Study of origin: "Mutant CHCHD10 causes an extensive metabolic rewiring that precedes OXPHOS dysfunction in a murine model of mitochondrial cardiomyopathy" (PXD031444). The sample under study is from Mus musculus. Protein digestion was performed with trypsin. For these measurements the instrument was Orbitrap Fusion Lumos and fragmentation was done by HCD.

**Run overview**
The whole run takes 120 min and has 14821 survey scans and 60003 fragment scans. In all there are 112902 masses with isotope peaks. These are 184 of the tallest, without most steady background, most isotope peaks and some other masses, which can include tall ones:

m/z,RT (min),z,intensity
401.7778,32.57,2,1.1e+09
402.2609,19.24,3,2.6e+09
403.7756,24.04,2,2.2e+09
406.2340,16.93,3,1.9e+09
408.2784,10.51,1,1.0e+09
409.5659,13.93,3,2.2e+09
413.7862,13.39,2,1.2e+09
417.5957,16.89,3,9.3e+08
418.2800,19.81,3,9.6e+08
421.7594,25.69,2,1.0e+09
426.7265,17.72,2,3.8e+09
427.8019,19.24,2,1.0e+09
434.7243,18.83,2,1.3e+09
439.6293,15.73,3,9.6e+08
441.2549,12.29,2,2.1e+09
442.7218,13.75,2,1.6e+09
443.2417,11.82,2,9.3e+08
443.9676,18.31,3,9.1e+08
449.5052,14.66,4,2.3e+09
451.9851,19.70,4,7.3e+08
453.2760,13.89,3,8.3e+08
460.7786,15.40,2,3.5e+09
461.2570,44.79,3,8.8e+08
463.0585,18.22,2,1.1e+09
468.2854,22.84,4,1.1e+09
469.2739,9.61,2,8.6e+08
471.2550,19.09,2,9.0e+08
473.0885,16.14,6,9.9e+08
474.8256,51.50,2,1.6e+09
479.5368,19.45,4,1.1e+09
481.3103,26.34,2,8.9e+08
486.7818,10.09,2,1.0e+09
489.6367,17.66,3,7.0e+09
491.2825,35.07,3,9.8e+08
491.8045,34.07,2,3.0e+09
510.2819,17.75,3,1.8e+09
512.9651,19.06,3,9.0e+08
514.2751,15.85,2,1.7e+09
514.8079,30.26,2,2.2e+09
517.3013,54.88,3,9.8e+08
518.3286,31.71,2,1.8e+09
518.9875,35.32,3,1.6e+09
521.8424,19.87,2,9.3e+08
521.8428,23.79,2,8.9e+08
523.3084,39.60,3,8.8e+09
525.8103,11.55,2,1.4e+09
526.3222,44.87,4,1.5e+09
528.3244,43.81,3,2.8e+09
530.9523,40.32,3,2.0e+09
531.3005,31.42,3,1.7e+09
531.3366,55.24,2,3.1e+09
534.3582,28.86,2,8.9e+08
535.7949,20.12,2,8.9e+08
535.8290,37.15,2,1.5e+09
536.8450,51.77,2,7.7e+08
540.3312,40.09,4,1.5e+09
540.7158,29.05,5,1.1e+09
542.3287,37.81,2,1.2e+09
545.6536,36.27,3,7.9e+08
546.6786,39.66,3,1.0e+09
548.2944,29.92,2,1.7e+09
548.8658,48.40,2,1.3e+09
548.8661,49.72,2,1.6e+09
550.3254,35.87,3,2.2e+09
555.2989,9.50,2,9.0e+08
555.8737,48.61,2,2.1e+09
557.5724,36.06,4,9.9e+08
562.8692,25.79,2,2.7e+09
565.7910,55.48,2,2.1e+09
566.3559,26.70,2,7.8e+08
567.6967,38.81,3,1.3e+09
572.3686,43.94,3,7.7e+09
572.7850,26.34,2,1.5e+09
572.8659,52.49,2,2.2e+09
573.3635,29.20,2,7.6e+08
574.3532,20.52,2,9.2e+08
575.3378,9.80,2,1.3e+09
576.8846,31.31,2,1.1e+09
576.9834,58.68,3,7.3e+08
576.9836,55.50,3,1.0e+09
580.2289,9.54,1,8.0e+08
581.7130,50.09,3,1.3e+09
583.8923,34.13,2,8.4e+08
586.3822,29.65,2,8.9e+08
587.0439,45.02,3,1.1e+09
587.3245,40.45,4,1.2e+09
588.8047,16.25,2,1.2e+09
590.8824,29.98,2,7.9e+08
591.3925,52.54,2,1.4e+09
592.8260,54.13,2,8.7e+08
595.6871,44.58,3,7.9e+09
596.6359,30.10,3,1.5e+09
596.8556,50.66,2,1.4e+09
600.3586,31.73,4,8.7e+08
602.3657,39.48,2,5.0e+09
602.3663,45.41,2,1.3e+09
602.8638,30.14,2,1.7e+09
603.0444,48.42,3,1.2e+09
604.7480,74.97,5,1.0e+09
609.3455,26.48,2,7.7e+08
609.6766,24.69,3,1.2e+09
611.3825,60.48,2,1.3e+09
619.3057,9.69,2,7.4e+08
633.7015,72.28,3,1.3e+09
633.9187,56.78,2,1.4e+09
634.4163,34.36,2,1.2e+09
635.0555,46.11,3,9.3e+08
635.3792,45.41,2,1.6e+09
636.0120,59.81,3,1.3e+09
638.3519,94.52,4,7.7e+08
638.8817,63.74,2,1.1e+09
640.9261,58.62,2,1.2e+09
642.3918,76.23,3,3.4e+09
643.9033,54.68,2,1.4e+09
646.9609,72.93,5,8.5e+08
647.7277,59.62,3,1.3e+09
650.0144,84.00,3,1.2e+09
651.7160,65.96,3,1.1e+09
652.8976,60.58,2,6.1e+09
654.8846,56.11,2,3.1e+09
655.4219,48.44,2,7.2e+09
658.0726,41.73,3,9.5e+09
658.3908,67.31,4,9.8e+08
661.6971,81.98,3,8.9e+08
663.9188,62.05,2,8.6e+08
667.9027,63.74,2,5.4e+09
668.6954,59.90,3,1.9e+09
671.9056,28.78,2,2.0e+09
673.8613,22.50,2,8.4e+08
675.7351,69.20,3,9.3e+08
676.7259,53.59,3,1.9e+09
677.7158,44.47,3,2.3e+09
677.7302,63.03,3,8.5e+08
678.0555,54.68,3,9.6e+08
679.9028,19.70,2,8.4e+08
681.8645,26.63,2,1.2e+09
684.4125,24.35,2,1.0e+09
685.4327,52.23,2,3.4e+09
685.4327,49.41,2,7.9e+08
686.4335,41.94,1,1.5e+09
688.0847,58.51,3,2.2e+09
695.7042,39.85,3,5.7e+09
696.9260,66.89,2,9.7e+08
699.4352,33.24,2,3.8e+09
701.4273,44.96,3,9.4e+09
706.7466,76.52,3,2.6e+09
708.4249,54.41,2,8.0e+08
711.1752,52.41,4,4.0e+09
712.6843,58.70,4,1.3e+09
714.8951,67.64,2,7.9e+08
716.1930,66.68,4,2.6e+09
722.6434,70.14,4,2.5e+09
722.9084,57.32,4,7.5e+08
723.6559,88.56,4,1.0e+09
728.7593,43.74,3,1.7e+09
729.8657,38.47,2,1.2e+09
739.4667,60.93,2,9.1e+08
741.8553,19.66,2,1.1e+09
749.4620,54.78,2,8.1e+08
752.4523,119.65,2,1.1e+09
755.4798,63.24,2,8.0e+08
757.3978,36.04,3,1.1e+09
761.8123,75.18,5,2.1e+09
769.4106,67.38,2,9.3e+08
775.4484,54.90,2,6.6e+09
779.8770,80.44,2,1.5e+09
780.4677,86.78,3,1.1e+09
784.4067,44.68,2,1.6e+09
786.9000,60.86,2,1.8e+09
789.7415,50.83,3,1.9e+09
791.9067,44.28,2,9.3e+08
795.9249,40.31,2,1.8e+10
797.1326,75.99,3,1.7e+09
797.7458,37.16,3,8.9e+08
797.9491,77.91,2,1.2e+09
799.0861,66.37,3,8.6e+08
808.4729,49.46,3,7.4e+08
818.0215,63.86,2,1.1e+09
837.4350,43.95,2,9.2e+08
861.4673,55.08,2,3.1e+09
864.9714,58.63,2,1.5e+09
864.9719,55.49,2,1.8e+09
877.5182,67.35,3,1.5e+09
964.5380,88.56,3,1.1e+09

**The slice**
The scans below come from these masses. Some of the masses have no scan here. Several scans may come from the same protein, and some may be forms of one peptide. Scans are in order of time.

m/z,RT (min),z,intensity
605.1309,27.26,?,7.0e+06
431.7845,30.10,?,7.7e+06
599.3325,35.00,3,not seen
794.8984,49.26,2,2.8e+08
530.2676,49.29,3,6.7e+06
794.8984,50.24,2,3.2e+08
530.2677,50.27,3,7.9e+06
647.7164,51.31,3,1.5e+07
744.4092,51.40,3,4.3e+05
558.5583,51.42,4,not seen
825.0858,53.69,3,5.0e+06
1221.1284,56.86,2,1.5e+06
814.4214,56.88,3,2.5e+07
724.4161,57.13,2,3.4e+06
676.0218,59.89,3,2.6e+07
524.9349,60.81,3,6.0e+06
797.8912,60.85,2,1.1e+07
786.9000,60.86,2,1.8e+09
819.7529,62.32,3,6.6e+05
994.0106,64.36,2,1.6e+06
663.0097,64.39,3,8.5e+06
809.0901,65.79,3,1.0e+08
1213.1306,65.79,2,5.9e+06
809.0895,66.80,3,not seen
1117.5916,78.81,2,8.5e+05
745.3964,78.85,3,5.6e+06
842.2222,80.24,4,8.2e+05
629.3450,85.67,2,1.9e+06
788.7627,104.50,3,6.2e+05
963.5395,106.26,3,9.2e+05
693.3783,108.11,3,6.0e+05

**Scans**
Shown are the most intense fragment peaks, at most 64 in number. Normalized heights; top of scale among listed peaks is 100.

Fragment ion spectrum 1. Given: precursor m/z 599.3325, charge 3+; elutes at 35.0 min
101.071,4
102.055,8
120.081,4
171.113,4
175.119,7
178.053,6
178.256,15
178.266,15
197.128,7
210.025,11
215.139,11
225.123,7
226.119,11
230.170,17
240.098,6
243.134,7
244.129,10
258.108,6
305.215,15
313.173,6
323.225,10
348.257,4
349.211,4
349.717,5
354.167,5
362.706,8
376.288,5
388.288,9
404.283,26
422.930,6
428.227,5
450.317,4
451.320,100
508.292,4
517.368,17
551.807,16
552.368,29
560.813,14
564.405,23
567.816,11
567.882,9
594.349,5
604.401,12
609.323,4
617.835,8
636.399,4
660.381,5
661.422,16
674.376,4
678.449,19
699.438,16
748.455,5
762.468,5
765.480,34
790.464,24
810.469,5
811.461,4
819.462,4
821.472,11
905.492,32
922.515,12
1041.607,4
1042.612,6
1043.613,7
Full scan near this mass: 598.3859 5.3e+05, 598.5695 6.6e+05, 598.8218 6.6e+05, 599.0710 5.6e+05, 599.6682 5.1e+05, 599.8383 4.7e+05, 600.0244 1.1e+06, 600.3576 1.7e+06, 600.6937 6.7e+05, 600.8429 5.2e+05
Annotation: no assignments
Best hit: no peptide assigned

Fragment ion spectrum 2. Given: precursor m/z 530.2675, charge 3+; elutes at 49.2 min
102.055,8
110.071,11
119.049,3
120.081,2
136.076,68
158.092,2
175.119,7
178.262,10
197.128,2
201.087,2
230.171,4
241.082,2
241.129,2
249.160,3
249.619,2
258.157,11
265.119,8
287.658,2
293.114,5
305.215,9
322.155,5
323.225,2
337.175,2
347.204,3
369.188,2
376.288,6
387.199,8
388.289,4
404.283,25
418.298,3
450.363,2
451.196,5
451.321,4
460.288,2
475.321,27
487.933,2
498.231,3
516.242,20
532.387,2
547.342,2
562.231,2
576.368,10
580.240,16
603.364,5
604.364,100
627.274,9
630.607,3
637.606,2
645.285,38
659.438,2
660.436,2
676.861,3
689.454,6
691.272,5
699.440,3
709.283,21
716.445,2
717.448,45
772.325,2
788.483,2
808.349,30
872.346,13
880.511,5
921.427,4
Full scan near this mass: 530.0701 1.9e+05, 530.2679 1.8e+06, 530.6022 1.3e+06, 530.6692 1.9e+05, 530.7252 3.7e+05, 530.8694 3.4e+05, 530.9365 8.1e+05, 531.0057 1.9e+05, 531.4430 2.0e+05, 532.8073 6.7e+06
Annotation:
- 604.364: b_3
- 136.076: imm. Y
- 717.448: b_4
- 645.285: y_5-CH4SO
- 808.349: y_6-CH4SO
- 475.321: b_2
- 404.283: b_1
- 709.283: y_5
- 516.242: y_4-CH4SO
- 580.240: y_4
- 872.346: y_6
- 258.157: y_2-CH4SO
- 576.368: a_3
- 305.215: cleaved tag
- 387.199: y_3-CH4SO
- 102.055: imm. E
- 265.119: internal-YE-CO
- 175.119: y_1
- 689.454: a_4
- 376.288: a_1
- 322.155: y_2
- 451.196: y_3
- 691.272: y_5-H2O
- 293.114: internal-YE
- 880.511: b_5
- 921.427: y_7-CH4SO
- 699.440: b_4-H2O
- 158.092: y_1-NH3
- 201.087: internal-AE
- 562.231: y_4-H2O
Best hit: (+304.21)-VAELYEEEM(+15.99)R (0.99)

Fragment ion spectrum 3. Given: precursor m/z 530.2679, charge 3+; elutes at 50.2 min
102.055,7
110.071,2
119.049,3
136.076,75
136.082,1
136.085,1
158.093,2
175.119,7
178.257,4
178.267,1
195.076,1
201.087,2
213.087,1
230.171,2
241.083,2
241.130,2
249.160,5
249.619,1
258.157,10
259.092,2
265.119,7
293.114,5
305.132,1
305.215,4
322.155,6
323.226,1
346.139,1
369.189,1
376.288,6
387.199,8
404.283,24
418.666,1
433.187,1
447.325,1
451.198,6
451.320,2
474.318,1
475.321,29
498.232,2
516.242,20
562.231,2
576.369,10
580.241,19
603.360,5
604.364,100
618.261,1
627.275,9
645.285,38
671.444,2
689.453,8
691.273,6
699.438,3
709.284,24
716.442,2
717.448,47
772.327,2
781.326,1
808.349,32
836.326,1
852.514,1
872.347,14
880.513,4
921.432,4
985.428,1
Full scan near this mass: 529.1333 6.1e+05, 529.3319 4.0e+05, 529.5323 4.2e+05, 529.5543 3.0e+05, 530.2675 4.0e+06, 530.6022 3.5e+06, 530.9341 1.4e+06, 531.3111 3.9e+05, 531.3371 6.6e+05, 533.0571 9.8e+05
The same precursor as scan 2. The peaks in common include scan 2's b_4, b_5, y_1, y_2, y_3, y_4, y_5 and y_6.
Annotation:
- 604.364: b_3
- 136.076: imm. Y
- 717.448: b_4
- 645.285: y_5-CH4SO
- 808.349: y_6-CH4SO
- 475.321: b_2
- 404.283: b_1
- 709.284: y_5
- 516.242: y_4-CH4SO
- 580.241: y_4
- 872.347: y_6
- 576.369: a_3
- 258.157: y_2-CH4SO
- 689.453: a_4
- 387.199: y_3-CH4SO
- 175.119: y_1
- 265.119: internal-YE-CO
- 102.055: imm. E
- 376.288: a_1
- 322.155: y_2
- 451.198: y_3
- 691.273: y_5-H2O
- 293.114: internal-YE
- 921.432: y_7-CH4SO
- 305.215: cleaved tag
- 880.513: b_5
- 699.438: b_4-H2O
- 562.231: y_4-H2O
- 241.083: internal-EE-H2O
- 201.087: internal-AE
- 158.093: y_1-NH3
- 259.092: internal-EE
- 852.514: a_5
- 305.132: y_2-NH3
- 447.325: a_2
- 433.187: y_3-H2O
- 346.139: y_5-H2O++
- 985.428: y_7
Best hit: (+304.21)-VAELYEEEM(+15.99)R (0.99)

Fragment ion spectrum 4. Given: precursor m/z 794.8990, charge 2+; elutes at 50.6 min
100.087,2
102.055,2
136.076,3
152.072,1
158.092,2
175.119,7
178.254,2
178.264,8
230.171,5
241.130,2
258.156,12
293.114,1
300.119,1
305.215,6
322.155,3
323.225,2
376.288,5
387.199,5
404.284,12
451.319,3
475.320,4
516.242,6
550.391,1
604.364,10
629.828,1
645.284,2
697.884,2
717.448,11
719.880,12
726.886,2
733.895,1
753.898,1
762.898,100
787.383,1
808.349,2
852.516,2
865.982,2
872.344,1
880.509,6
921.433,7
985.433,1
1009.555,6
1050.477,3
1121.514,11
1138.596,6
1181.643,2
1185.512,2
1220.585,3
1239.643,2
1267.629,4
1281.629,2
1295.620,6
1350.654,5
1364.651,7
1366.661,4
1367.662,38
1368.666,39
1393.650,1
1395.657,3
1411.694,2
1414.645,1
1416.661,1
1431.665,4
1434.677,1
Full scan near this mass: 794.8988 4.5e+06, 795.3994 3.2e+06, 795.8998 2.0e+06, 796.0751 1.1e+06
Same neutral mass as scan 3, in a different charge state and at about the same time. The peaks in common include scan 3's b_2, b_3, b_4, b_5, y_1, y_2, y_6 and y_7.
Annotation:
- 762.898: prec-CH4SO++
- 258.156: y_2-CH4SO
- 404.284: b_1
- 1121.514: y_9-CH4SO
- 717.448: b_4
- 604.364: b_3
- 175.119: y_1
- 921.433: y_7-CH4SO
- 880.509: b_5
- 1138.596: b_7
- 1009.555: b_6
- 305.215: cleaved tag
- 516.242: y_4-CH4SO
- 376.288: a_1
- 387.199: y_3-CH4SO
- 1267.629: b_8
- 475.320: b_2
- 1050.477: y_8-CH4SO
- 322.155: y_2
- 136.076: imm. Y
- 645.284: y_5-CH4SO
- 808.349: y_6-CH4SO
- 852.516: a_5
- 1185.512: y_9
- 1239.643: a_8
- 158.092: y_1-NH3
- 102.055: imm. E
- 985.433: y_7
- 872.344: y_6
Best hit: (+304.21)-VAELYEEEM(+15.99)R (0.99)

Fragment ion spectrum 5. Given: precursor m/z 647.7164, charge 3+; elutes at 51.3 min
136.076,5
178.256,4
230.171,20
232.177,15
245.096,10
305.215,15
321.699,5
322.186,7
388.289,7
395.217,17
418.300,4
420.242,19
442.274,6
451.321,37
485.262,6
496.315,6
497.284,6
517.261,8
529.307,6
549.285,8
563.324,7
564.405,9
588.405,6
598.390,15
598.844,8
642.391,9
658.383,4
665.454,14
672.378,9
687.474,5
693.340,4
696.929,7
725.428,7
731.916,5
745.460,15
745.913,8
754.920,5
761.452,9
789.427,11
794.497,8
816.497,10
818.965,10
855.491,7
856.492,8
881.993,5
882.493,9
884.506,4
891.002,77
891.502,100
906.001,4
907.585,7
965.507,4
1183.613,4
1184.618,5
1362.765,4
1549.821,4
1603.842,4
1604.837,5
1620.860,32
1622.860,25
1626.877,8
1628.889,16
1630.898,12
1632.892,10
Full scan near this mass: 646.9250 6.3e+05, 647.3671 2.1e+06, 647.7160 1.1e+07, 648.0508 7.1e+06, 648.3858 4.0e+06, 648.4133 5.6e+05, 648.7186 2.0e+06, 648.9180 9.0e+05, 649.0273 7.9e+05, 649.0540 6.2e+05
Annotation:
- 451.321: y_1
- 420.242: b_1
- 598.390: y_2
- 745.460: y_3
- 305.215: cleaved tag
- 816.497: y_4
- 672.378: b_7++
- 761.452: y_8++
- 549.285: b_2
- 598.844: b_6++
- 745.913: b_8++
- 563.324: b_5++
- 696.929: y_7++
- 693.340: b_4
Best hit: (+304.21)-DEGSK(+304.21)AFFK(+304.21) (0.99)
Likely co-fragmented peptide: (+304.21)-HSLM(+15.99)PM(+15.99)LETLK(+304.21) [z=3] - b_2 529.307, y_2 564.405, b_3 642.391, y_3 665.454, b_4 789.427, y_4 794.497, y_5 907.585

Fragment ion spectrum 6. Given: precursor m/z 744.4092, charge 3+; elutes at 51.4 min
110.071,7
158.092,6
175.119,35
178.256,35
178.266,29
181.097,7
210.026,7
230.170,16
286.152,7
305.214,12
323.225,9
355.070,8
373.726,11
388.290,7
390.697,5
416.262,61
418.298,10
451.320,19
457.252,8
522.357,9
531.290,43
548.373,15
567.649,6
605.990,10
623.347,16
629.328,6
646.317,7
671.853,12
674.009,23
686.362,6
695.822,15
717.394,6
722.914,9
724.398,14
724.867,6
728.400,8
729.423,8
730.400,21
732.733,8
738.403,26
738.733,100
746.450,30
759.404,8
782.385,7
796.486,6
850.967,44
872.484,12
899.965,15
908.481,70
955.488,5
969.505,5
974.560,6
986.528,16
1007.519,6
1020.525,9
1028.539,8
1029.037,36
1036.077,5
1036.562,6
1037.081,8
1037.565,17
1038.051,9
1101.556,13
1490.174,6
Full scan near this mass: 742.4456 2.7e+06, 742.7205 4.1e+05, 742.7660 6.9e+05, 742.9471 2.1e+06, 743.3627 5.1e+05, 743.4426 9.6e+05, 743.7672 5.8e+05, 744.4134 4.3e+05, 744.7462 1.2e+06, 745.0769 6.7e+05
Annotation:
- 738.733: prec-NH3+++
- 908.481: b_13++
- 416.262: y_3
- 850.967: b_12++
- 531.290: y_4
- 175.119: y_1
- 746.450: b_4
- 738.403: prec-H2O+++
- 623.347: b_8++
- 986.528: y_8
- 899.965: b_13-NH3++
- 1101.556: y_9
- 872.484: y_7
- 305.214: cleaved tag
- 671.853: b_9-NH3++
- 373.726: b_4++
- 729.423: b_4-NH3
- 728.400: b_10-NH3++
- 759.404: y_6
- 286.152: y_2-NH3
- 646.317: y_5
- 974.560: b_6
- 158.092: y_1-NH3
- 629.328: y_10++
- 969.505: y_8-NH3
Best hit: (+304.21)-ARVDVERDNLIDDLQR (0.99)

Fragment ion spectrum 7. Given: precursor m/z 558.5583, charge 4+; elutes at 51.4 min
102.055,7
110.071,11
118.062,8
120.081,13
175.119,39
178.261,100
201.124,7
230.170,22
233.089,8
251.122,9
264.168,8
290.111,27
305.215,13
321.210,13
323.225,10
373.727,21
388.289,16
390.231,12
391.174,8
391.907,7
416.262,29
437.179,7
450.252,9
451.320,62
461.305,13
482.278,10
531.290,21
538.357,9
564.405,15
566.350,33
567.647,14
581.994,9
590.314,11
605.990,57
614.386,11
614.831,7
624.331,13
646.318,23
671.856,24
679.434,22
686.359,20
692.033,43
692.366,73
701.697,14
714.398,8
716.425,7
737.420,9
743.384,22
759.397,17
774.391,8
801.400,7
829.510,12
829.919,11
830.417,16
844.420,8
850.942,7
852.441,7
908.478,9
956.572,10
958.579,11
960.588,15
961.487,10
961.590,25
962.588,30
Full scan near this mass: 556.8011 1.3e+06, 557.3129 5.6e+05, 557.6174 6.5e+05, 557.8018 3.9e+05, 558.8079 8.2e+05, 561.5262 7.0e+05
The same neutral mass as scan 6, in a different charge state and at about the same time. The peaks in common include scan 6's b_4++, b_13++, y_1, y_3, y_4, y_5 and y_6.
Annotation:
- 605.990: b_13+++
- 175.119: y_1
- 416.262: y_3
- 671.856: b_9-NH3++
- 646.318: y_5
- 743.384: y_12++
- 373.727: b_4++
- 531.290: y_4
- 759.397: y_6
- 567.647: b_12+++
- 305.215: cleaved tag
- 614.386: b_3-NH3
- 908.478: b_13++
- 614.831: b_8-NH3++
- 102.055: imm. E
Best hit: (+304.21)-ARVDVERDNLIDDLQR (0.90)

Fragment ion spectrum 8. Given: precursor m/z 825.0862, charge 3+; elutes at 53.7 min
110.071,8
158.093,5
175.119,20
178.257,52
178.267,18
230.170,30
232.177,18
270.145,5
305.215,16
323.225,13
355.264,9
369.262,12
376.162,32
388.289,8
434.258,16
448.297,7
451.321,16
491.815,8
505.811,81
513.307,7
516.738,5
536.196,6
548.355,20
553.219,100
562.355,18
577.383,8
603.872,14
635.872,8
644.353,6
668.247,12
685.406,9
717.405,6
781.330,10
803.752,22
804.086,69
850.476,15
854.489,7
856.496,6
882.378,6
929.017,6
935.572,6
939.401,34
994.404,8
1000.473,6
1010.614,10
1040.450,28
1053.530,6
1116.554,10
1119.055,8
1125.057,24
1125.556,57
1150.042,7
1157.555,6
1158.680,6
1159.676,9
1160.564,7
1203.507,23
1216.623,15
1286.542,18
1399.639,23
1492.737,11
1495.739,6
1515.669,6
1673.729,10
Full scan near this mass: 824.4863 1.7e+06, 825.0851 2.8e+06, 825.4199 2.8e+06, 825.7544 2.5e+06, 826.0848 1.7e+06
Annotation:
- 553.219: y_3
- 505.811: b_4++
- 939.401: y_7
- 376.162: y_2-NH3
- 1040.450: y_8
- 1399.639: y_11-CH4SO
- 1203.507: y_9
- 803.752: prec-CH4SO+++
- 175.119: y_1
- 562.355: b_5++
- 1286.542: y_10-CH4SO
- 305.215: cleaved tag
- 668.247: y_4
- 369.262: b_1++
- 1010.614: b_4
- 781.330: y_5
- 635.872: b_6++
- 448.297: b_3++
- 717.405: b_7++
- 882.378: y_6
- 536.196: y_3-NH3
- 158.093: y_1-NH3
Best hit: (+304.21)-K(+304.21)GTDIM(+15.99)YTGTLDC(+57.02)W(+31.99)R (0.90)

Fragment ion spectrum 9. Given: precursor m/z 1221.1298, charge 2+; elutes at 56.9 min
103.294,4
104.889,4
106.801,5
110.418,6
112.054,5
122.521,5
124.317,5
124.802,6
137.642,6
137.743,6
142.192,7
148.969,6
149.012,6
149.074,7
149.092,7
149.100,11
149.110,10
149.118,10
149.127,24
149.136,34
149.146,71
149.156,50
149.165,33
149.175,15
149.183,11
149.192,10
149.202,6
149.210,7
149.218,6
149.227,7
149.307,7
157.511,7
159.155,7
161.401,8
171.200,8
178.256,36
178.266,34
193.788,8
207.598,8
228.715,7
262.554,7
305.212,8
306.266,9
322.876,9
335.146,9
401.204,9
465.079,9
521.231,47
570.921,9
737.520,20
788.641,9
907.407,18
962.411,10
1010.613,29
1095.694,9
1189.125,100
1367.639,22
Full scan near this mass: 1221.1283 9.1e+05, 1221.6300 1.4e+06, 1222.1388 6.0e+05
Against scan 8, the neutral mass is about 31.99 Da lighter. Shared peaks include that scan's b_4. Shifted by that mass: scan 8's y_3 to 521.231, y_7 to 907.407.
Annotation:
- 1189.125: prec-CH4SO++
- 521.231: y_3
- 1010.613: b_4
- 1367.639: y_11-CH4SO
- 737.520: b_1
- 907.407: y_7
- 305.212: cleaved tag
Best hit: (+304.21)-K(+304.21)GTDIM(+15.99)YTGTLDC(+57.02)WR (0.90)

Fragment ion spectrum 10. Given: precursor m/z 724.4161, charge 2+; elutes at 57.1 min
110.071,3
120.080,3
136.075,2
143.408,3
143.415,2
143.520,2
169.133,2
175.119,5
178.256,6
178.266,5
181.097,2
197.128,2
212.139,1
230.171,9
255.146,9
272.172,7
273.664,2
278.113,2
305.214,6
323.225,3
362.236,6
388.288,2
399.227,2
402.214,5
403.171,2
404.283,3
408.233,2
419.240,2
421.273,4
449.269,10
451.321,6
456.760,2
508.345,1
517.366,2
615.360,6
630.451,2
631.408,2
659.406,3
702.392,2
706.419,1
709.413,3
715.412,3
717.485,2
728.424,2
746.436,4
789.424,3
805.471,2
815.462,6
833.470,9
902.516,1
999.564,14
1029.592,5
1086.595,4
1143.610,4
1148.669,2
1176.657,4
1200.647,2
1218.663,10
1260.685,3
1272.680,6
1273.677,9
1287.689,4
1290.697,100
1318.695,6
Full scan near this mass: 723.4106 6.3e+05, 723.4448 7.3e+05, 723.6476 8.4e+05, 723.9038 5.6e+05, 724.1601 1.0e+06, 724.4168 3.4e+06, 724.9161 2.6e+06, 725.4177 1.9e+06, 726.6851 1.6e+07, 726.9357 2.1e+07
Annotation:
- 999.564: y_9
- 449.269: b_2
- 833.470: b_6
- 255.146: y_2-NH3
- 272.172: y_2
- 305.214: cleaved tag
- 362.236: b_1
- 815.462: b_6-H2O
- 615.360: y_5
- 1029.592: b_8
- 402.214: y_3-NH3
- 175.119: y_1
- 1086.595: y_10
- 746.436: b_5
- 1176.657: b_9
- 421.273: a_2
- 789.424: y_7
- 715.412: prec-H2O++
- 659.406: b_4
- 120.080: imm. F
- 702.392: y_6
- 419.240: y_3
- 1148.669: a_9
- 631.408: a_4
- 805.471: a_6
- 728.424: b_5-H2O
- 902.516: y_8
Best hit: (+304.21)-GSPLSSPVFPR (0.99)

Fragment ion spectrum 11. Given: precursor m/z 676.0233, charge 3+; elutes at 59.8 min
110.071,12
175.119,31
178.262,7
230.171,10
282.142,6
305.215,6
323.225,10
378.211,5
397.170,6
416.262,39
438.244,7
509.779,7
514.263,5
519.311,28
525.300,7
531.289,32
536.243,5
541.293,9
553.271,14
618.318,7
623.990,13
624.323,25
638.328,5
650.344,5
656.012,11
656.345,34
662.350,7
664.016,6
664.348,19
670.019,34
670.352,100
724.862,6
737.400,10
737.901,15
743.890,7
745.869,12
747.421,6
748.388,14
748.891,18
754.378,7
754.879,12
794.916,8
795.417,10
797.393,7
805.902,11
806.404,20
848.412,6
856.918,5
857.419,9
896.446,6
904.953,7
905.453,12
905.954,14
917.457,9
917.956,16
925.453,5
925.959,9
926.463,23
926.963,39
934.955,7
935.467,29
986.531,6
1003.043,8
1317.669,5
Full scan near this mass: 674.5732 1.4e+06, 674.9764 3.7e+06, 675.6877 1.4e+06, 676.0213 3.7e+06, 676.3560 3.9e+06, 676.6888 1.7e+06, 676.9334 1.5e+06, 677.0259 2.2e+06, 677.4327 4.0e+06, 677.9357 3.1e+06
Annotation:
- 670.352: prec-NH3+++
- 416.262: y_3
- 670.019: prec-H2O+++
- 531.289: y_4
- 175.119: y_1
- 519.311: b_2
- 806.404: b_11++ 13C
- 748.891: b_10++ 13C
- 917.956: b_13-NH3++
- 748.388: b_10++
- 745.869: y_12-NH3++
- 754.879: y_12++ 13C
- 805.902: b_11++
- 754.378: y_12++
- 797.393: b_11-NH3++
- 986.531: y_8
- 305.215: cleaved tag
- 514.263: y_4-NH3
Best hit: (+304.21)-VDVERDNLIDDLQR with a sodium ion in place of a proton (+21.982 Da) (unlocalised) (0.40); something else (0.60)

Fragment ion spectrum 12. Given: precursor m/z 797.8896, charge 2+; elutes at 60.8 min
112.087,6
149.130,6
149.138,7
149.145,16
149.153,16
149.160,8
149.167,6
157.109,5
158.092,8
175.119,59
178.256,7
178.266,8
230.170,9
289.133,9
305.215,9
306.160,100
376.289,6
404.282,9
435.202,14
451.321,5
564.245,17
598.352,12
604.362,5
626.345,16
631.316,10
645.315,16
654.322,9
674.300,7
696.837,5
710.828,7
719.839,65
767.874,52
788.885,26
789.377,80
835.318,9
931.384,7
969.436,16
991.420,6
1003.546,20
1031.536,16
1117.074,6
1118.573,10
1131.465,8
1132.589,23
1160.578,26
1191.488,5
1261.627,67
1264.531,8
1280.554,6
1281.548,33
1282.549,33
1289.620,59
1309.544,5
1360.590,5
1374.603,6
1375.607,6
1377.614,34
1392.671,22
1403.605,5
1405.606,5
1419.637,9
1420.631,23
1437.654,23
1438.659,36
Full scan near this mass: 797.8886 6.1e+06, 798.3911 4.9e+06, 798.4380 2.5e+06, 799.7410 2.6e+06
Against scan 4, the neutral mass is about 5.98 Da heavier. The peaks in common include scan 4's b_1 and y_1. Moved by the same mass: that scan's y_9 to 1191.488.
Annotation:
- 306.160: y_2
- 789.377: prec-NH3++
- 1261.627: a_8
- 175.119: y_1
- 1289.620: b_8
- 1160.578: b_7
- 788.885: prec-H2O++
- 1132.589: a_7
- 1003.546: a_6
- 564.245: y_4
- 969.436: y_7
- 1031.536: b_6
- 626.345: b_3
- 435.202: y_3
- 598.352: a_3
- 404.282: b_1
- 305.215: cleaved tag
- 289.133: y_2-NH3
- 158.092: y_1-NH3
- 376.289: a_1
- 112.087: imm. R-NH3
- 157.109: y_1-H2O
- 1191.488: y_9
Best hit: (+304.21)-VAELYEEEMR plus a sodium ion in place of a proton (+21.982 Da), site not determined (0.90)

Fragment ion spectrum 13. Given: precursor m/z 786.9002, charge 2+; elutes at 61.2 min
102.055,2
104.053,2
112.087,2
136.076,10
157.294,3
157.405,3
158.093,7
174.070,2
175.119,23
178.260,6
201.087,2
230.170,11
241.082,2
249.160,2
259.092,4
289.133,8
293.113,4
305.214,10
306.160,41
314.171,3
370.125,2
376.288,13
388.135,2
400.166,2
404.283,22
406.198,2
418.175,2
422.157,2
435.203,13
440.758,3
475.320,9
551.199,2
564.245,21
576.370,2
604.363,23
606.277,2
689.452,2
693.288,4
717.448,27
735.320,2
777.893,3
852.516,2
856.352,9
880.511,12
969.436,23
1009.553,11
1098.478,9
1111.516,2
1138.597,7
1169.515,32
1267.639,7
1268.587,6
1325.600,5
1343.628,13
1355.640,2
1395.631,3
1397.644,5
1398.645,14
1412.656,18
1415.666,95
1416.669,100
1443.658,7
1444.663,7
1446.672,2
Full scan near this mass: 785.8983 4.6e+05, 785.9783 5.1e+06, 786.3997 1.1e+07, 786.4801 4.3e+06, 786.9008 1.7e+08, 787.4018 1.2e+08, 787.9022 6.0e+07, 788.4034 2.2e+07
Against scan 2, this peptide measures about 15.99 Da lighter. Shared peaks include scan 2's b_1, b_2, b_3, b_4, b_5 and y_1. Moved by the same mass: that scan's y_2 to 306.160, y_3 to 435.203, y_4 to 564.245, y_5 to 693.288, y_6 to 856.352.
Annotation:
- 306.160: y_2
- 1169.515: y_9
- 717.448: b_4
- 175.119: y_1
- 969.436: y_7
- 604.363: b_3
- 404.283: b_1
- 564.245: y_4
- 435.203: y_3
- 376.288: a_1
- 880.511: b_5
- 1009.553: b_6
- 305.214: cleaved tag
- 136.076: imm. Y
- 475.320: b_2
- 1098.478: y_8
- 856.352: y_6
- 289.133: y_2-NH3
- 1138.597: b_7
- 1267.639: b_8
- 158.093: y_1-NH3
- 693.288: y_5
- 293.113: internal-YE
- 259.092: internal-EE
- 314.171: internal-AEL
- 777.893: prec-H2O++
- 576.370: a_3
- 852.516: a_5
- 104.053: imm. M
- 102.055: imm. E
- 422.157: internal-YEE
- 370.125: internal-EEE-H2O
- 388.135: internal-EEE
- 241.082: internal-EE-H2O
- 551.199: internal-YEEE
- 406.198: internal-ELY
- 689.452: a_4
- 201.087: internal-AE
- 418.175: y_3-NH3
- 112.087: imm. R-NH3
Best hit: (+304.21)-VAELYEEEMR (0.99)

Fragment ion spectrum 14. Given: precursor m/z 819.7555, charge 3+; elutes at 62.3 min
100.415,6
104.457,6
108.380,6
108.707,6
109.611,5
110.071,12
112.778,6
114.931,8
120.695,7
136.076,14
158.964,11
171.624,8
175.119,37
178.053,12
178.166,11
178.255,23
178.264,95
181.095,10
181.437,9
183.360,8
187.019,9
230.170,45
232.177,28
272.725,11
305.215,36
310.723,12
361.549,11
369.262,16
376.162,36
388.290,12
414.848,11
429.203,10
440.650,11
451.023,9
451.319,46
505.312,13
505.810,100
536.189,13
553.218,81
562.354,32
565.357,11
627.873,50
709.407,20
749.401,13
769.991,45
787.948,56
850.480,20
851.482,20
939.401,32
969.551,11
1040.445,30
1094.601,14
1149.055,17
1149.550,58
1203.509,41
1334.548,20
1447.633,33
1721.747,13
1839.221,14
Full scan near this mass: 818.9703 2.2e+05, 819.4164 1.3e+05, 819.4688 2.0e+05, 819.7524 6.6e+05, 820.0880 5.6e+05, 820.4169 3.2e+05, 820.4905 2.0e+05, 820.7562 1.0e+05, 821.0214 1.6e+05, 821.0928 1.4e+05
Relative to scan 8, the neutral mass is about 15.99 Da lighter. Shared peaks include that scan's b_1++, b_4++, b_5++, y_1, y_3, y_7, y_8 and y_9. Moved by the same mass, divided by the ion's charge: that scan's b_6++ to 627.873, b_7++ to 709.407.
Annotation:
- 505.810: b_4++
- 553.218: y_3
- 627.873: b_6++
- 1203.509: y_9
- 175.119: y_1
- 376.162: y_2-NH3
- 305.215: cleaved tag
- 1447.633: y_11
- 939.401: y_7
- 562.354: b_5++
- 1040.445: y_8
- 709.407: b_7++
- 1334.548: y_10
- 369.262: b_1++
- 136.076: imm. Y
- 536.189: y_3-NH3
Best hit: (+304.21)-K(+304.21)GTDIMYTGTLDC(+57.02)W(+31.99)R (0.90)

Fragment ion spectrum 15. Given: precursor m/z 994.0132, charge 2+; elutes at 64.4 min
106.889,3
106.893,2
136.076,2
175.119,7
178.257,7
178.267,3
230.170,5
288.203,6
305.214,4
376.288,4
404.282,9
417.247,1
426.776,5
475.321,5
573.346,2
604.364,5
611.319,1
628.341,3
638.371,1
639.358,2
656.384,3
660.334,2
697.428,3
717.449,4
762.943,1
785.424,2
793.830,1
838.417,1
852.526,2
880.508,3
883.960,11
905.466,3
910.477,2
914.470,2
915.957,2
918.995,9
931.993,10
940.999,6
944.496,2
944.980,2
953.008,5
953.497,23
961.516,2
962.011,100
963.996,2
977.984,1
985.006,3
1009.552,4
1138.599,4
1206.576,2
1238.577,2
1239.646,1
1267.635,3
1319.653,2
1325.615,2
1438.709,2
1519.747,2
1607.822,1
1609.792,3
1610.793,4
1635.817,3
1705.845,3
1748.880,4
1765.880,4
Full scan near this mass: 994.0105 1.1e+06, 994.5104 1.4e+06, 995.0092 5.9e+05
Against scan 4, the neutral mass is about 398.23 Da heavier. Recurring here: that scan's b_2, b_3, b_4, b_5, b_6, b_7, b_8 and y_1.
Annotation:
- 962.011: prec-CH4SO++
- 404.282: b_1
- 175.119: y_1
- 288.203: y_2
- 475.321: b_2
- 604.364: b_3
- 305.214: cleaved tag
- 717.449: b_4
- 376.288: a_1
- 1009.552: b_6
- 1138.599: b_7
- 1267.635: b_8
- 985.006: prec-H2O++
- 1635.817: b_11-CH4SO
- 880.508: b_5
- 656.384: y_5-CH4SO
- 1206.576: y_9-CH4SO
- 573.346: y_4
- 914.470: y_7-CH4SO
- 1519.747: y_12-CH4SO
- 785.424: y_6-CH4SO
- 1319.653: y_10-CH4SO
- 136.076: imm. Y
- 1239.646: a_8
- 417.247: y_3
Best hit: (+304.21)-VAELYEEEM(+15.99)RELR (0.99)

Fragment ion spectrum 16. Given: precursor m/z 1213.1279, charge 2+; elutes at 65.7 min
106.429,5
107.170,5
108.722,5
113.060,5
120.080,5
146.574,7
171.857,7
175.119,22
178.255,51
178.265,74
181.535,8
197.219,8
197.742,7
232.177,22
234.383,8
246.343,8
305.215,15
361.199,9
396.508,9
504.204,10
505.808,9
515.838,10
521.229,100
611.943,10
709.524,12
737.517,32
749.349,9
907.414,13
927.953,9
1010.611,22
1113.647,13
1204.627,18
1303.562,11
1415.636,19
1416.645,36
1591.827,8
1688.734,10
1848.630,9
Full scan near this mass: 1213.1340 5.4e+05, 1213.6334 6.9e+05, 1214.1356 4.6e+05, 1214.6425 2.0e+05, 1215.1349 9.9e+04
Relative to scan 9, the neutral mass is about 16.00 Da lighter. Recurring here: that scan's b_1, b_4, y_3 and y_7.
Annotation:
- 521.229: y_3
- 737.517: b_1
- 1010.611: b_4
- 175.119: y_1
- 1415.636: y_11
- 305.215: cleaved tag
- 907.414: y_7
- 709.524: a_1
- 504.204: y_3-NH3
- 1688.734: y_14
- 361.199: y_2
Best hit: (+304.21)-K(+304.21)GTDIMYTGTLDC(+57.02)WR (0.99)

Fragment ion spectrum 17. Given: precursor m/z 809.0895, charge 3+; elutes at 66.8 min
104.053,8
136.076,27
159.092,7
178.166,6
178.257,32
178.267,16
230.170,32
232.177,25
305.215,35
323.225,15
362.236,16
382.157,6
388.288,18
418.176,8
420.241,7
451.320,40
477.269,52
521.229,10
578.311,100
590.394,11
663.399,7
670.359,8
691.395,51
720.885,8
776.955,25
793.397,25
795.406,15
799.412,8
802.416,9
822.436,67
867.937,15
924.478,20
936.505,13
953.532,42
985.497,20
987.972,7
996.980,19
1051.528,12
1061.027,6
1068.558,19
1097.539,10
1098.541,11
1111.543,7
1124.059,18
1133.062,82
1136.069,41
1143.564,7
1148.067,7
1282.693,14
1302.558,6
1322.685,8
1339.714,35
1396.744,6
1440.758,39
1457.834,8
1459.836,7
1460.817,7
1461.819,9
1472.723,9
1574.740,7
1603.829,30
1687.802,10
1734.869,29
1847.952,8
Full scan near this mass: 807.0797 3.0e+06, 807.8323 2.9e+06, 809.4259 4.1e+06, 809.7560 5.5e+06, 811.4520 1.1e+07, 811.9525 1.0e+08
Annotation:
- 578.311: b_3
- 822.436: b_5
- 477.269: y_4++
- 691.395: b_4
- 953.532: y_4
- 451.320: y_1
- 1440.758: y_9
- 1339.714: y_8
- 305.215: cleaved tag
- 1603.829: y_10
- 1734.869: y_11
- 136.076: imm. Y
- 924.478: y_12++
- 985.497: b_6
- 1068.558: y_5
- 362.236: b_1
- 867.937: y_11++
- 1282.693: y_7
- 936.505: y_4-NH3
- 1051.528: y_5-NH3
- 590.394: y_2-NH3
- 1472.723: b_11
- 802.416: y_10++
- 670.359: y_8++
- 1847.952: y_12
- 104.053: imm. M
- 720.885: y_9++
- 1322.685: y_8-NH3
- 663.399: a_4
- 1143.564: b_8
- 159.092: imm. W
- 987.972: b_14++
Best hit: (+304.21)-GTDIMYTGTLDC(+57.02)WRK(+304.21) (0.99)

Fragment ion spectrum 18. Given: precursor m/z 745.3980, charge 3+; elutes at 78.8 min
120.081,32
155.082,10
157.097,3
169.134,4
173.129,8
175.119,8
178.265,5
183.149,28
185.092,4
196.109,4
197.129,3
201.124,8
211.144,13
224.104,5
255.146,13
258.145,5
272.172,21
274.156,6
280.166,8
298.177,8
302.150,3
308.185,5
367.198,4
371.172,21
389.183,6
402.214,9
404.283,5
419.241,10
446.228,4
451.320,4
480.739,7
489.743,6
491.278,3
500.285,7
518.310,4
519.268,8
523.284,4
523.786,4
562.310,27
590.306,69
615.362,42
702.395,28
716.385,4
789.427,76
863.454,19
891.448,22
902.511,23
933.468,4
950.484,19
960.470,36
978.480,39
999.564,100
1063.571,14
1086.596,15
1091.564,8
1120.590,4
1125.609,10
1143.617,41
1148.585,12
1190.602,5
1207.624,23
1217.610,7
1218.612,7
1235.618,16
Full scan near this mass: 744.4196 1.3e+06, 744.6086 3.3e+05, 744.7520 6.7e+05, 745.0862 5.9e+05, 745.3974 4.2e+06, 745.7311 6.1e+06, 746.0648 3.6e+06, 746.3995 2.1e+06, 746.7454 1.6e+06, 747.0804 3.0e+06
Against scan 10, the neutral mass is about 786.35 Da heavier. The peaks in common include scan 10's y_2, y_3, y_5, y_6, y_7, y_8, y_9 and y_10. Moved by the same mass: that scan's b_1 to 1148.585 (b_12 here), b_2 to 1235.618 (b_13 here).
Annotation:
- 999.564: y_9
- 789.427: y_7
- 590.306: b_6
- 615.362: y_5
- 1143.617: y_11
- 978.480: b_10
- 960.470: b_10-H2O
- 120.081: imm. F
- 183.149: internal-PL-CO
- 702.395: y_6
- 562.310: a_6
- 1207.624: a_13
- 902.511: y_8
- 891.448: b_9
- 272.172: y_2
- 863.454: a_9
- 950.484: a_10
- 1235.618: b_13
- 1086.596: y_10
- 1063.571: a_11
- 255.146: y_2-NH3
- 211.144: internal-PL
- 1148.585: b_12
- 1125.609: y_11-H2O
- 155.082: internal-PG
- 419.241: y_3
- 402.214: y_3-NH3
- 201.124: internal-SL
- 175.119: y_1
- 519.268: b_5
- 173.129: internal-SL-CO
- 298.177: internal-SPL
- 280.166: internal-SPL-H2O
- 1091.564: b_11
- 1218.612: b_13-H2O 13C
- 480.739: b_10-H2O++
- 500.285: y_9++
- 1217.610: b_13-H2O
- 389.183: internal-PGFS
- 489.743: b_10++
- 258.145: internal-SLG
- 308.185: y_5++
- 446.228: b_9++
- 518.310: y_4
- 1120.590: a_12
- 169.134: internal-PV-CO
- 185.092: internal-SP
- 157.097: internal-SP-CO
- 197.129: internal-PV
- 302.150: internal-PGF
- 491.278: y_9-H2O++
Best hit: RTFGGAPGFSLGSPLSSPVFPR (0.99)

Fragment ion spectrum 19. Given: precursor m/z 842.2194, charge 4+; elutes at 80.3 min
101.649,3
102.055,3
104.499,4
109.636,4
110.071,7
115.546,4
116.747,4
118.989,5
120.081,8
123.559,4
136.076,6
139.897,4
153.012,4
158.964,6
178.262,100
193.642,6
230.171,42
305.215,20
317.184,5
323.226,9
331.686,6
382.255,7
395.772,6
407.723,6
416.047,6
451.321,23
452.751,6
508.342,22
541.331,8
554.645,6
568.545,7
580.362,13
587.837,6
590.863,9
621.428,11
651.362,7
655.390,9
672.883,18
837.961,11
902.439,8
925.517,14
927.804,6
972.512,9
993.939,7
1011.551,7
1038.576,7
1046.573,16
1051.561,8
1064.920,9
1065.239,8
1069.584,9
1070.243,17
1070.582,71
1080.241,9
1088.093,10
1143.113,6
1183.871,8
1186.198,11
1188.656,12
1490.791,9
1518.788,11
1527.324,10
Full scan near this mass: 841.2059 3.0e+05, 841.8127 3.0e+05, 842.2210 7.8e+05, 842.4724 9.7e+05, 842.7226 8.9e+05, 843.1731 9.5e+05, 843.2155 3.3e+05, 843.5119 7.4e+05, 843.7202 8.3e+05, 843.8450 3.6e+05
Annotation:
- 451.321: y_1
- 305.215: cleaved tag
- 672.883: y_8++
- 580.362: y_2
- 1188.656: y_7
- 837.961: prec-NH3++++
- 972.512: y_13++
- 590.863: b_5++
- 655.390: b_6++
- 541.331: b_4++
- 120.081: imm. F
- 1011.551: b_12++
- 1143.113: y_16++
- 136.076: imm. Y
- 102.055: imm. E
Best hit: (+304.21)-TNEK(+304.21)VELQELNDRFANYIEK(+304.21) (0.90)

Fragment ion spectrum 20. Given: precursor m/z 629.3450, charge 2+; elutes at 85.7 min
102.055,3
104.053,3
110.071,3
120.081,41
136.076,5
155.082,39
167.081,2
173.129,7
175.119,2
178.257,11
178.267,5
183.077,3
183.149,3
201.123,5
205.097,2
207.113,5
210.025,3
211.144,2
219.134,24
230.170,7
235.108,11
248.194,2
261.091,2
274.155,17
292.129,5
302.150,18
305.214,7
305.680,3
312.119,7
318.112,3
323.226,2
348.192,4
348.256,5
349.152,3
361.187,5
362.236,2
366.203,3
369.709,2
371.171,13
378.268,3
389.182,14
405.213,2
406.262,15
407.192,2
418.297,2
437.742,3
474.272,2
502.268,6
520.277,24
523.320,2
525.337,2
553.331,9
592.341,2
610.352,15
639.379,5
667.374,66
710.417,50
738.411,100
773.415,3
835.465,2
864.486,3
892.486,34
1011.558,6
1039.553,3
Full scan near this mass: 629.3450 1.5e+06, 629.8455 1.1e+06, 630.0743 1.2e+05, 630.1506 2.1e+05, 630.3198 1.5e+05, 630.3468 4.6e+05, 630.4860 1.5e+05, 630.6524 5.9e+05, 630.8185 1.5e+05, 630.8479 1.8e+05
Annotation:
- 738.411: b_5
- 667.374: b_4
- 710.417: a_5
- 120.081: imm. F
- 155.082: internal-PG
- 892.486: b_7
- 219.134: y_2
- 520.277: y_5
- 302.150: internal-PGF
- 610.352: b_3
- 406.262: b_1
- 389.182: internal-PGFS
- 235.108: internal-FS
- 553.331: b_2
- 305.214: cleaved tag
- 502.268: y_5-H2O
- 1011.558: a_8
- 292.129: internal-GFS
- 639.379: a_4
- 201.123: y_2-H2O
- 207.113: internal-FS-CO
- 348.192: y_3-H2O
- 366.203: y_3
- 1039.553: b_8
- 864.486: a_7
- 378.268: a_1
- 835.465: b_6
- 205.097: internal-FG
- 405.213: y_4-H2O
- 592.341: b_3-H2O
- 525.337: a_2
Best hit: (+304.21)-TFGGAPGFSL (0.99)

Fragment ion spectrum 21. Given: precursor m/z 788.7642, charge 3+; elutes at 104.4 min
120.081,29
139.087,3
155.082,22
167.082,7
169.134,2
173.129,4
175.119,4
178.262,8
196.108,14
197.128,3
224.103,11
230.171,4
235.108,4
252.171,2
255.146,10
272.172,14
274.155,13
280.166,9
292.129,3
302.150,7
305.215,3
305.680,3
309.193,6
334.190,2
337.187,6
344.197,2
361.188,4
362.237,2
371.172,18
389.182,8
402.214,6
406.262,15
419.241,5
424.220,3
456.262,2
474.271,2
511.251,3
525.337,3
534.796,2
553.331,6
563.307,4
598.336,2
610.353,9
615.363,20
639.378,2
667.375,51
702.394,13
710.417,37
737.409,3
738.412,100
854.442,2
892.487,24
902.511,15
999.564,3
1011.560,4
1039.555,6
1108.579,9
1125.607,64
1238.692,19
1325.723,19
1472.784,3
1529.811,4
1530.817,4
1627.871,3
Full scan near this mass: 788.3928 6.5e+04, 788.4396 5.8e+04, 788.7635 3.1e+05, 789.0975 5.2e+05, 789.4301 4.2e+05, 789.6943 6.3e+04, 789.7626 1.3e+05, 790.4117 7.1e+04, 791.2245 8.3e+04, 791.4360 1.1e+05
Against scan 18, the neutral mass is about 130.10 Da heavier. Recurring here: scan 18's y_1, y_2, y_3, y_5, y_6, y_8 and y_9.
Annotation:
- 738.412: b_5
- 1125.607: y_11
- 667.375: b_4
- 710.417: a_5
- 120.081: imm. F
- 892.487: b_7
- 155.082: internal-PG
- 615.363: y_5
- 1325.723: y_13
- 1238.692: y_12
- 902.511: y_8
- 406.262: b_1
- 272.172: y_2
- 702.394: y_6
- 224.103: internal-GS(-18.01)P
- 255.146: y_2-NH3
- 280.166: internal-S(-18.01)PL
- 610.353: b_3
- 1108.579: b_9-H2O
- 389.182: internal-PGFS
- 167.082: internal-S(-18.01)P
- 302.150: internal-PGF
- 553.331: b_2
- 337.187: internal-LGS(-18.01)P
- 402.214: y_3-NH3
- 1039.555: b_8
- 419.241: y_3
- 1011.560: a_8
- 235.108: internal-FS
- 1530.817: y_15 13C
- 563.307: y_11++
- 1529.811: y_15
- 175.119: y_1
- 999.564: y_9
- 305.215: cleaved tag
- 292.129: internal-GFS
- 197.128: internal-PV
- 1472.784: y_14
- 525.337: a_2
- 139.087: internal-S(-18.01)P-CO
- 639.378: a_4
- 598.336: y_5-NH3
- 534.796: y_10++
- 169.134: internal-PV-CO
- 344.197: internal-PVF
Best hit: (+304.21)-TFGGAPGFSLGS(-18.01)PLSSPVFPR (0.90)

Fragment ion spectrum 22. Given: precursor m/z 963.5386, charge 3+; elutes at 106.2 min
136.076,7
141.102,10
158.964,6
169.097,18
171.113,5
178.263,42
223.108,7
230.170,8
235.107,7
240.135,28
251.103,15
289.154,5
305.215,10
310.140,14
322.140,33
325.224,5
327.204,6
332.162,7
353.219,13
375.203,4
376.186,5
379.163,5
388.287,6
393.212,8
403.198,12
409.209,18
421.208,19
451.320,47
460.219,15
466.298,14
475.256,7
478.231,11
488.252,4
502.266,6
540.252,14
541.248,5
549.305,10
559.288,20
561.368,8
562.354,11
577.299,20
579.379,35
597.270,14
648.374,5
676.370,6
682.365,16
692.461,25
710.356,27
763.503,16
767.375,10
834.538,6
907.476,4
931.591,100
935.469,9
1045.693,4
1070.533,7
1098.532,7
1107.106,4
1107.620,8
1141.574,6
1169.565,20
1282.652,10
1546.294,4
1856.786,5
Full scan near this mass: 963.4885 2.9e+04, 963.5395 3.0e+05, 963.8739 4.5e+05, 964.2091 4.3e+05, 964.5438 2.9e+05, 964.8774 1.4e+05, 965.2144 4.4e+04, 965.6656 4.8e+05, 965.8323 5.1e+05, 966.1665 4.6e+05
Annotation:
- 931.591: y_6
- 451.320: y_1
- 579.379: y_2
- 322.140: b_3
- 240.135: internal-PAA
- 692.461: y_3
- 559.288: b_6-H2O
- 577.299: b_6
- 421.208: b_4
- 169.097: internal-PA
- 409.209: internal-VPPD
- 763.503: y_4
- 251.103: b_2
- 540.252: internal-PPDVM
- 466.298: y_6++
- 310.140: internal-PPD
- 597.270: internal-PPDVMG
- 353.219: internal-VGVP
- 403.198: b_4-H2O
- 562.354: y_2-NH3
- 141.102: internal-PA-CO
- 305.215: cleaved tag
- 549.305: a_6
- 393.212: a_4
- 561.368: y_2-H2O
- 235.107: internal-YA
- 332.162: internal-PAY
- 223.108: a_2
- 136.076: imm. Y
- 834.538: y_5
- 502.266: b_5-H2O
- 327.204: internal-AVVG
- 676.370: b_7
- 648.374: a_7
- 171.113: internal-AV
Best hit: SYAVVGVPPDVMGIGPAYAIPAALQK(+304.21) (0.90)

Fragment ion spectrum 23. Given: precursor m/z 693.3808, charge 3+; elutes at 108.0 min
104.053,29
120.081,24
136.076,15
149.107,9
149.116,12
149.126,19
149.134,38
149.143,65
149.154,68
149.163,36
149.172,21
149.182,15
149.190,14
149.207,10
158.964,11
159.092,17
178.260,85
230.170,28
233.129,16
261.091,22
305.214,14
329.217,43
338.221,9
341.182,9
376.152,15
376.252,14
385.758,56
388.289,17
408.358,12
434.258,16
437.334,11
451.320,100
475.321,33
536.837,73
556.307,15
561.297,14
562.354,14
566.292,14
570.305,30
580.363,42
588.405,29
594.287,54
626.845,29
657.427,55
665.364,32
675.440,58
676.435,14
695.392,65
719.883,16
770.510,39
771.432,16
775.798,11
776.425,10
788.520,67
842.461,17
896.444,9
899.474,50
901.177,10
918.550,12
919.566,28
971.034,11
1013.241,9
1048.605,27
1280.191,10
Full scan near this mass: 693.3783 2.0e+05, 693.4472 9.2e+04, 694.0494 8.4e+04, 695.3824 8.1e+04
Annotation:
- 451.320: y_1
- 788.520: b_5
- 695.392: y_3
- 675.440: b_4
- 657.427: b_4-H2O
- 899.474: y_5
- 580.363: y_2
- 770.510: b_5-H2O
- 475.321: b_2
- 588.405: b_3
- 104.053: imm. M
- 919.566: b_6
- 1048.605: b_7
- 120.081: imm. F
- 842.461: y_4
- 305.214: cleaved tag
- 376.252: b_1
- 562.354: y_2-H2O
Best hit: (+304.21)-AVISLMEMGFDEK(+304.21) (0.99)

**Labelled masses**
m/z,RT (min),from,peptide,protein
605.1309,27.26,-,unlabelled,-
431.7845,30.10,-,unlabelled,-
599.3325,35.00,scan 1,unlabelled,-
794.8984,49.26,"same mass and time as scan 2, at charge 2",(+304.21)-VAELYEEEM(+15.99)R,Des
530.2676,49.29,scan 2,(+304.21)-VAELYEEEM(+15.99)R,Des
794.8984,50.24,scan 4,(+304.21)-VAELYEEEM(+15.99)R,Des
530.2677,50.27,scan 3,(+304.21)-VAELYEEEM(+15.99)R,Des
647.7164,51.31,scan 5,(+304.21)-DEGSK(+304.21)AFFK(+304.21),Slc25a5
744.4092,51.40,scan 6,(+304.21)-ARVDVERDNLIDDLQR,Des
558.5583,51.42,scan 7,(+304.21)-ARVDVERDNLIDDLQR,Des
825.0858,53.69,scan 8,(+304.21)-K(+304.21)GTDIM(+15.99)YTGTLDC(+57.02)W(+31.99)R,Slc25a5
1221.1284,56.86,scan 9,(+304.21)-K(+304.21)GTDIM(+15.99)YTGTLDC(+57.02)WR,Slc25a5
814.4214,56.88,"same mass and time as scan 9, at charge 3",(+304.21)-K(+304.21)GTDIM(+15.99)YTGTLDC(+57.02)WR,Slc25a5
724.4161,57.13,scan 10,(+304.21)-GSPLSSPVFPR,Des
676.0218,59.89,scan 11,"(+304.21)-VDVERDNLIDDLQR, carrying a sodium ion in place of a proton (+21.982 Da) at an undetermined site (only a guess)","Des, if the peptide is right"
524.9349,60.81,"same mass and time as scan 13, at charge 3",(+304.21)-VAELYEEEMR,Des
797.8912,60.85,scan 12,"(+304.21)-VAELYEEEMR and a sodium ion in place of a proton (+21.982 Da), position not fixed by the fragments",Des
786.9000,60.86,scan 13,(+304.21)-VAELYEEEMR,Des
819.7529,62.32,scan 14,(+304.21)-K(+304.21)GTDIMYTGTLDC(+57.02)W(+31.99)R,Slc25a5
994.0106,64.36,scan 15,(+304.21)-VAELYEEEM(+15.99)RELR,Des
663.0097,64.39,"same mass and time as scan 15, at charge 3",(+304.21)-VAELYEEEM(+15.99)RELR,Des
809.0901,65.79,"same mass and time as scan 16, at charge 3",(+304.21)-K(+304.21)GTDIMYTGTLDC(+57.02)WR,Slc25a5
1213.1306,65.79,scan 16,(+304.21)-K(+304.21)GTDIMYTGTLDC(+57.02)WR,Slc25a5
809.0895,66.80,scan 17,(+304.21)-GTDIMYTGTLDC(+57.02)WRK(+304.21),Slc25a5
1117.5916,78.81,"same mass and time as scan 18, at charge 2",RTFGGAPGFSLGSPLSSPVFPR,Des
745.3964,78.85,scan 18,RTFGGAPGFSLGSPLSSPVFPR,Des
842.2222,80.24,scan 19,(+304.21)-TNEK(+304.21)VELQELNDRFANYIEK(+304.21),Des
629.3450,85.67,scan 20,(+304.21)-TFGGAPGFSL,Des
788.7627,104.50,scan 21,(+304.21)-TFGGAPGFSLGS(-18.01)PLSSPVFPR,Des
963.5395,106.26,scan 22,SYAVVGVPPDVMGIGPAYAIPAALQK(+304.21),Acaa1a (or a close relative)
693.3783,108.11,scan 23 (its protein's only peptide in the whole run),(+304.21)-AVISLMEMGFDEK(+304.21),Ubac1 (rests on one peptide)

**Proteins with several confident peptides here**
- Scans 2, 3, 4, 6, 7, 10, 12, 13, 15, 18, 19, 20 and 21: 8 peptides of Desmin (Des, P31001). These scans cover residues 16-37, 105-124, 150-162 and 173-188 of its 469 residues. Scan 11 may belong here too.
- Scans 5, 8, 9, 14, 16 and 17: 3 peptides of ADP/ATP translocase 2 (Slc25a5, P51881). These scans cover residues 245-260 and 264-272 of its 298 residues.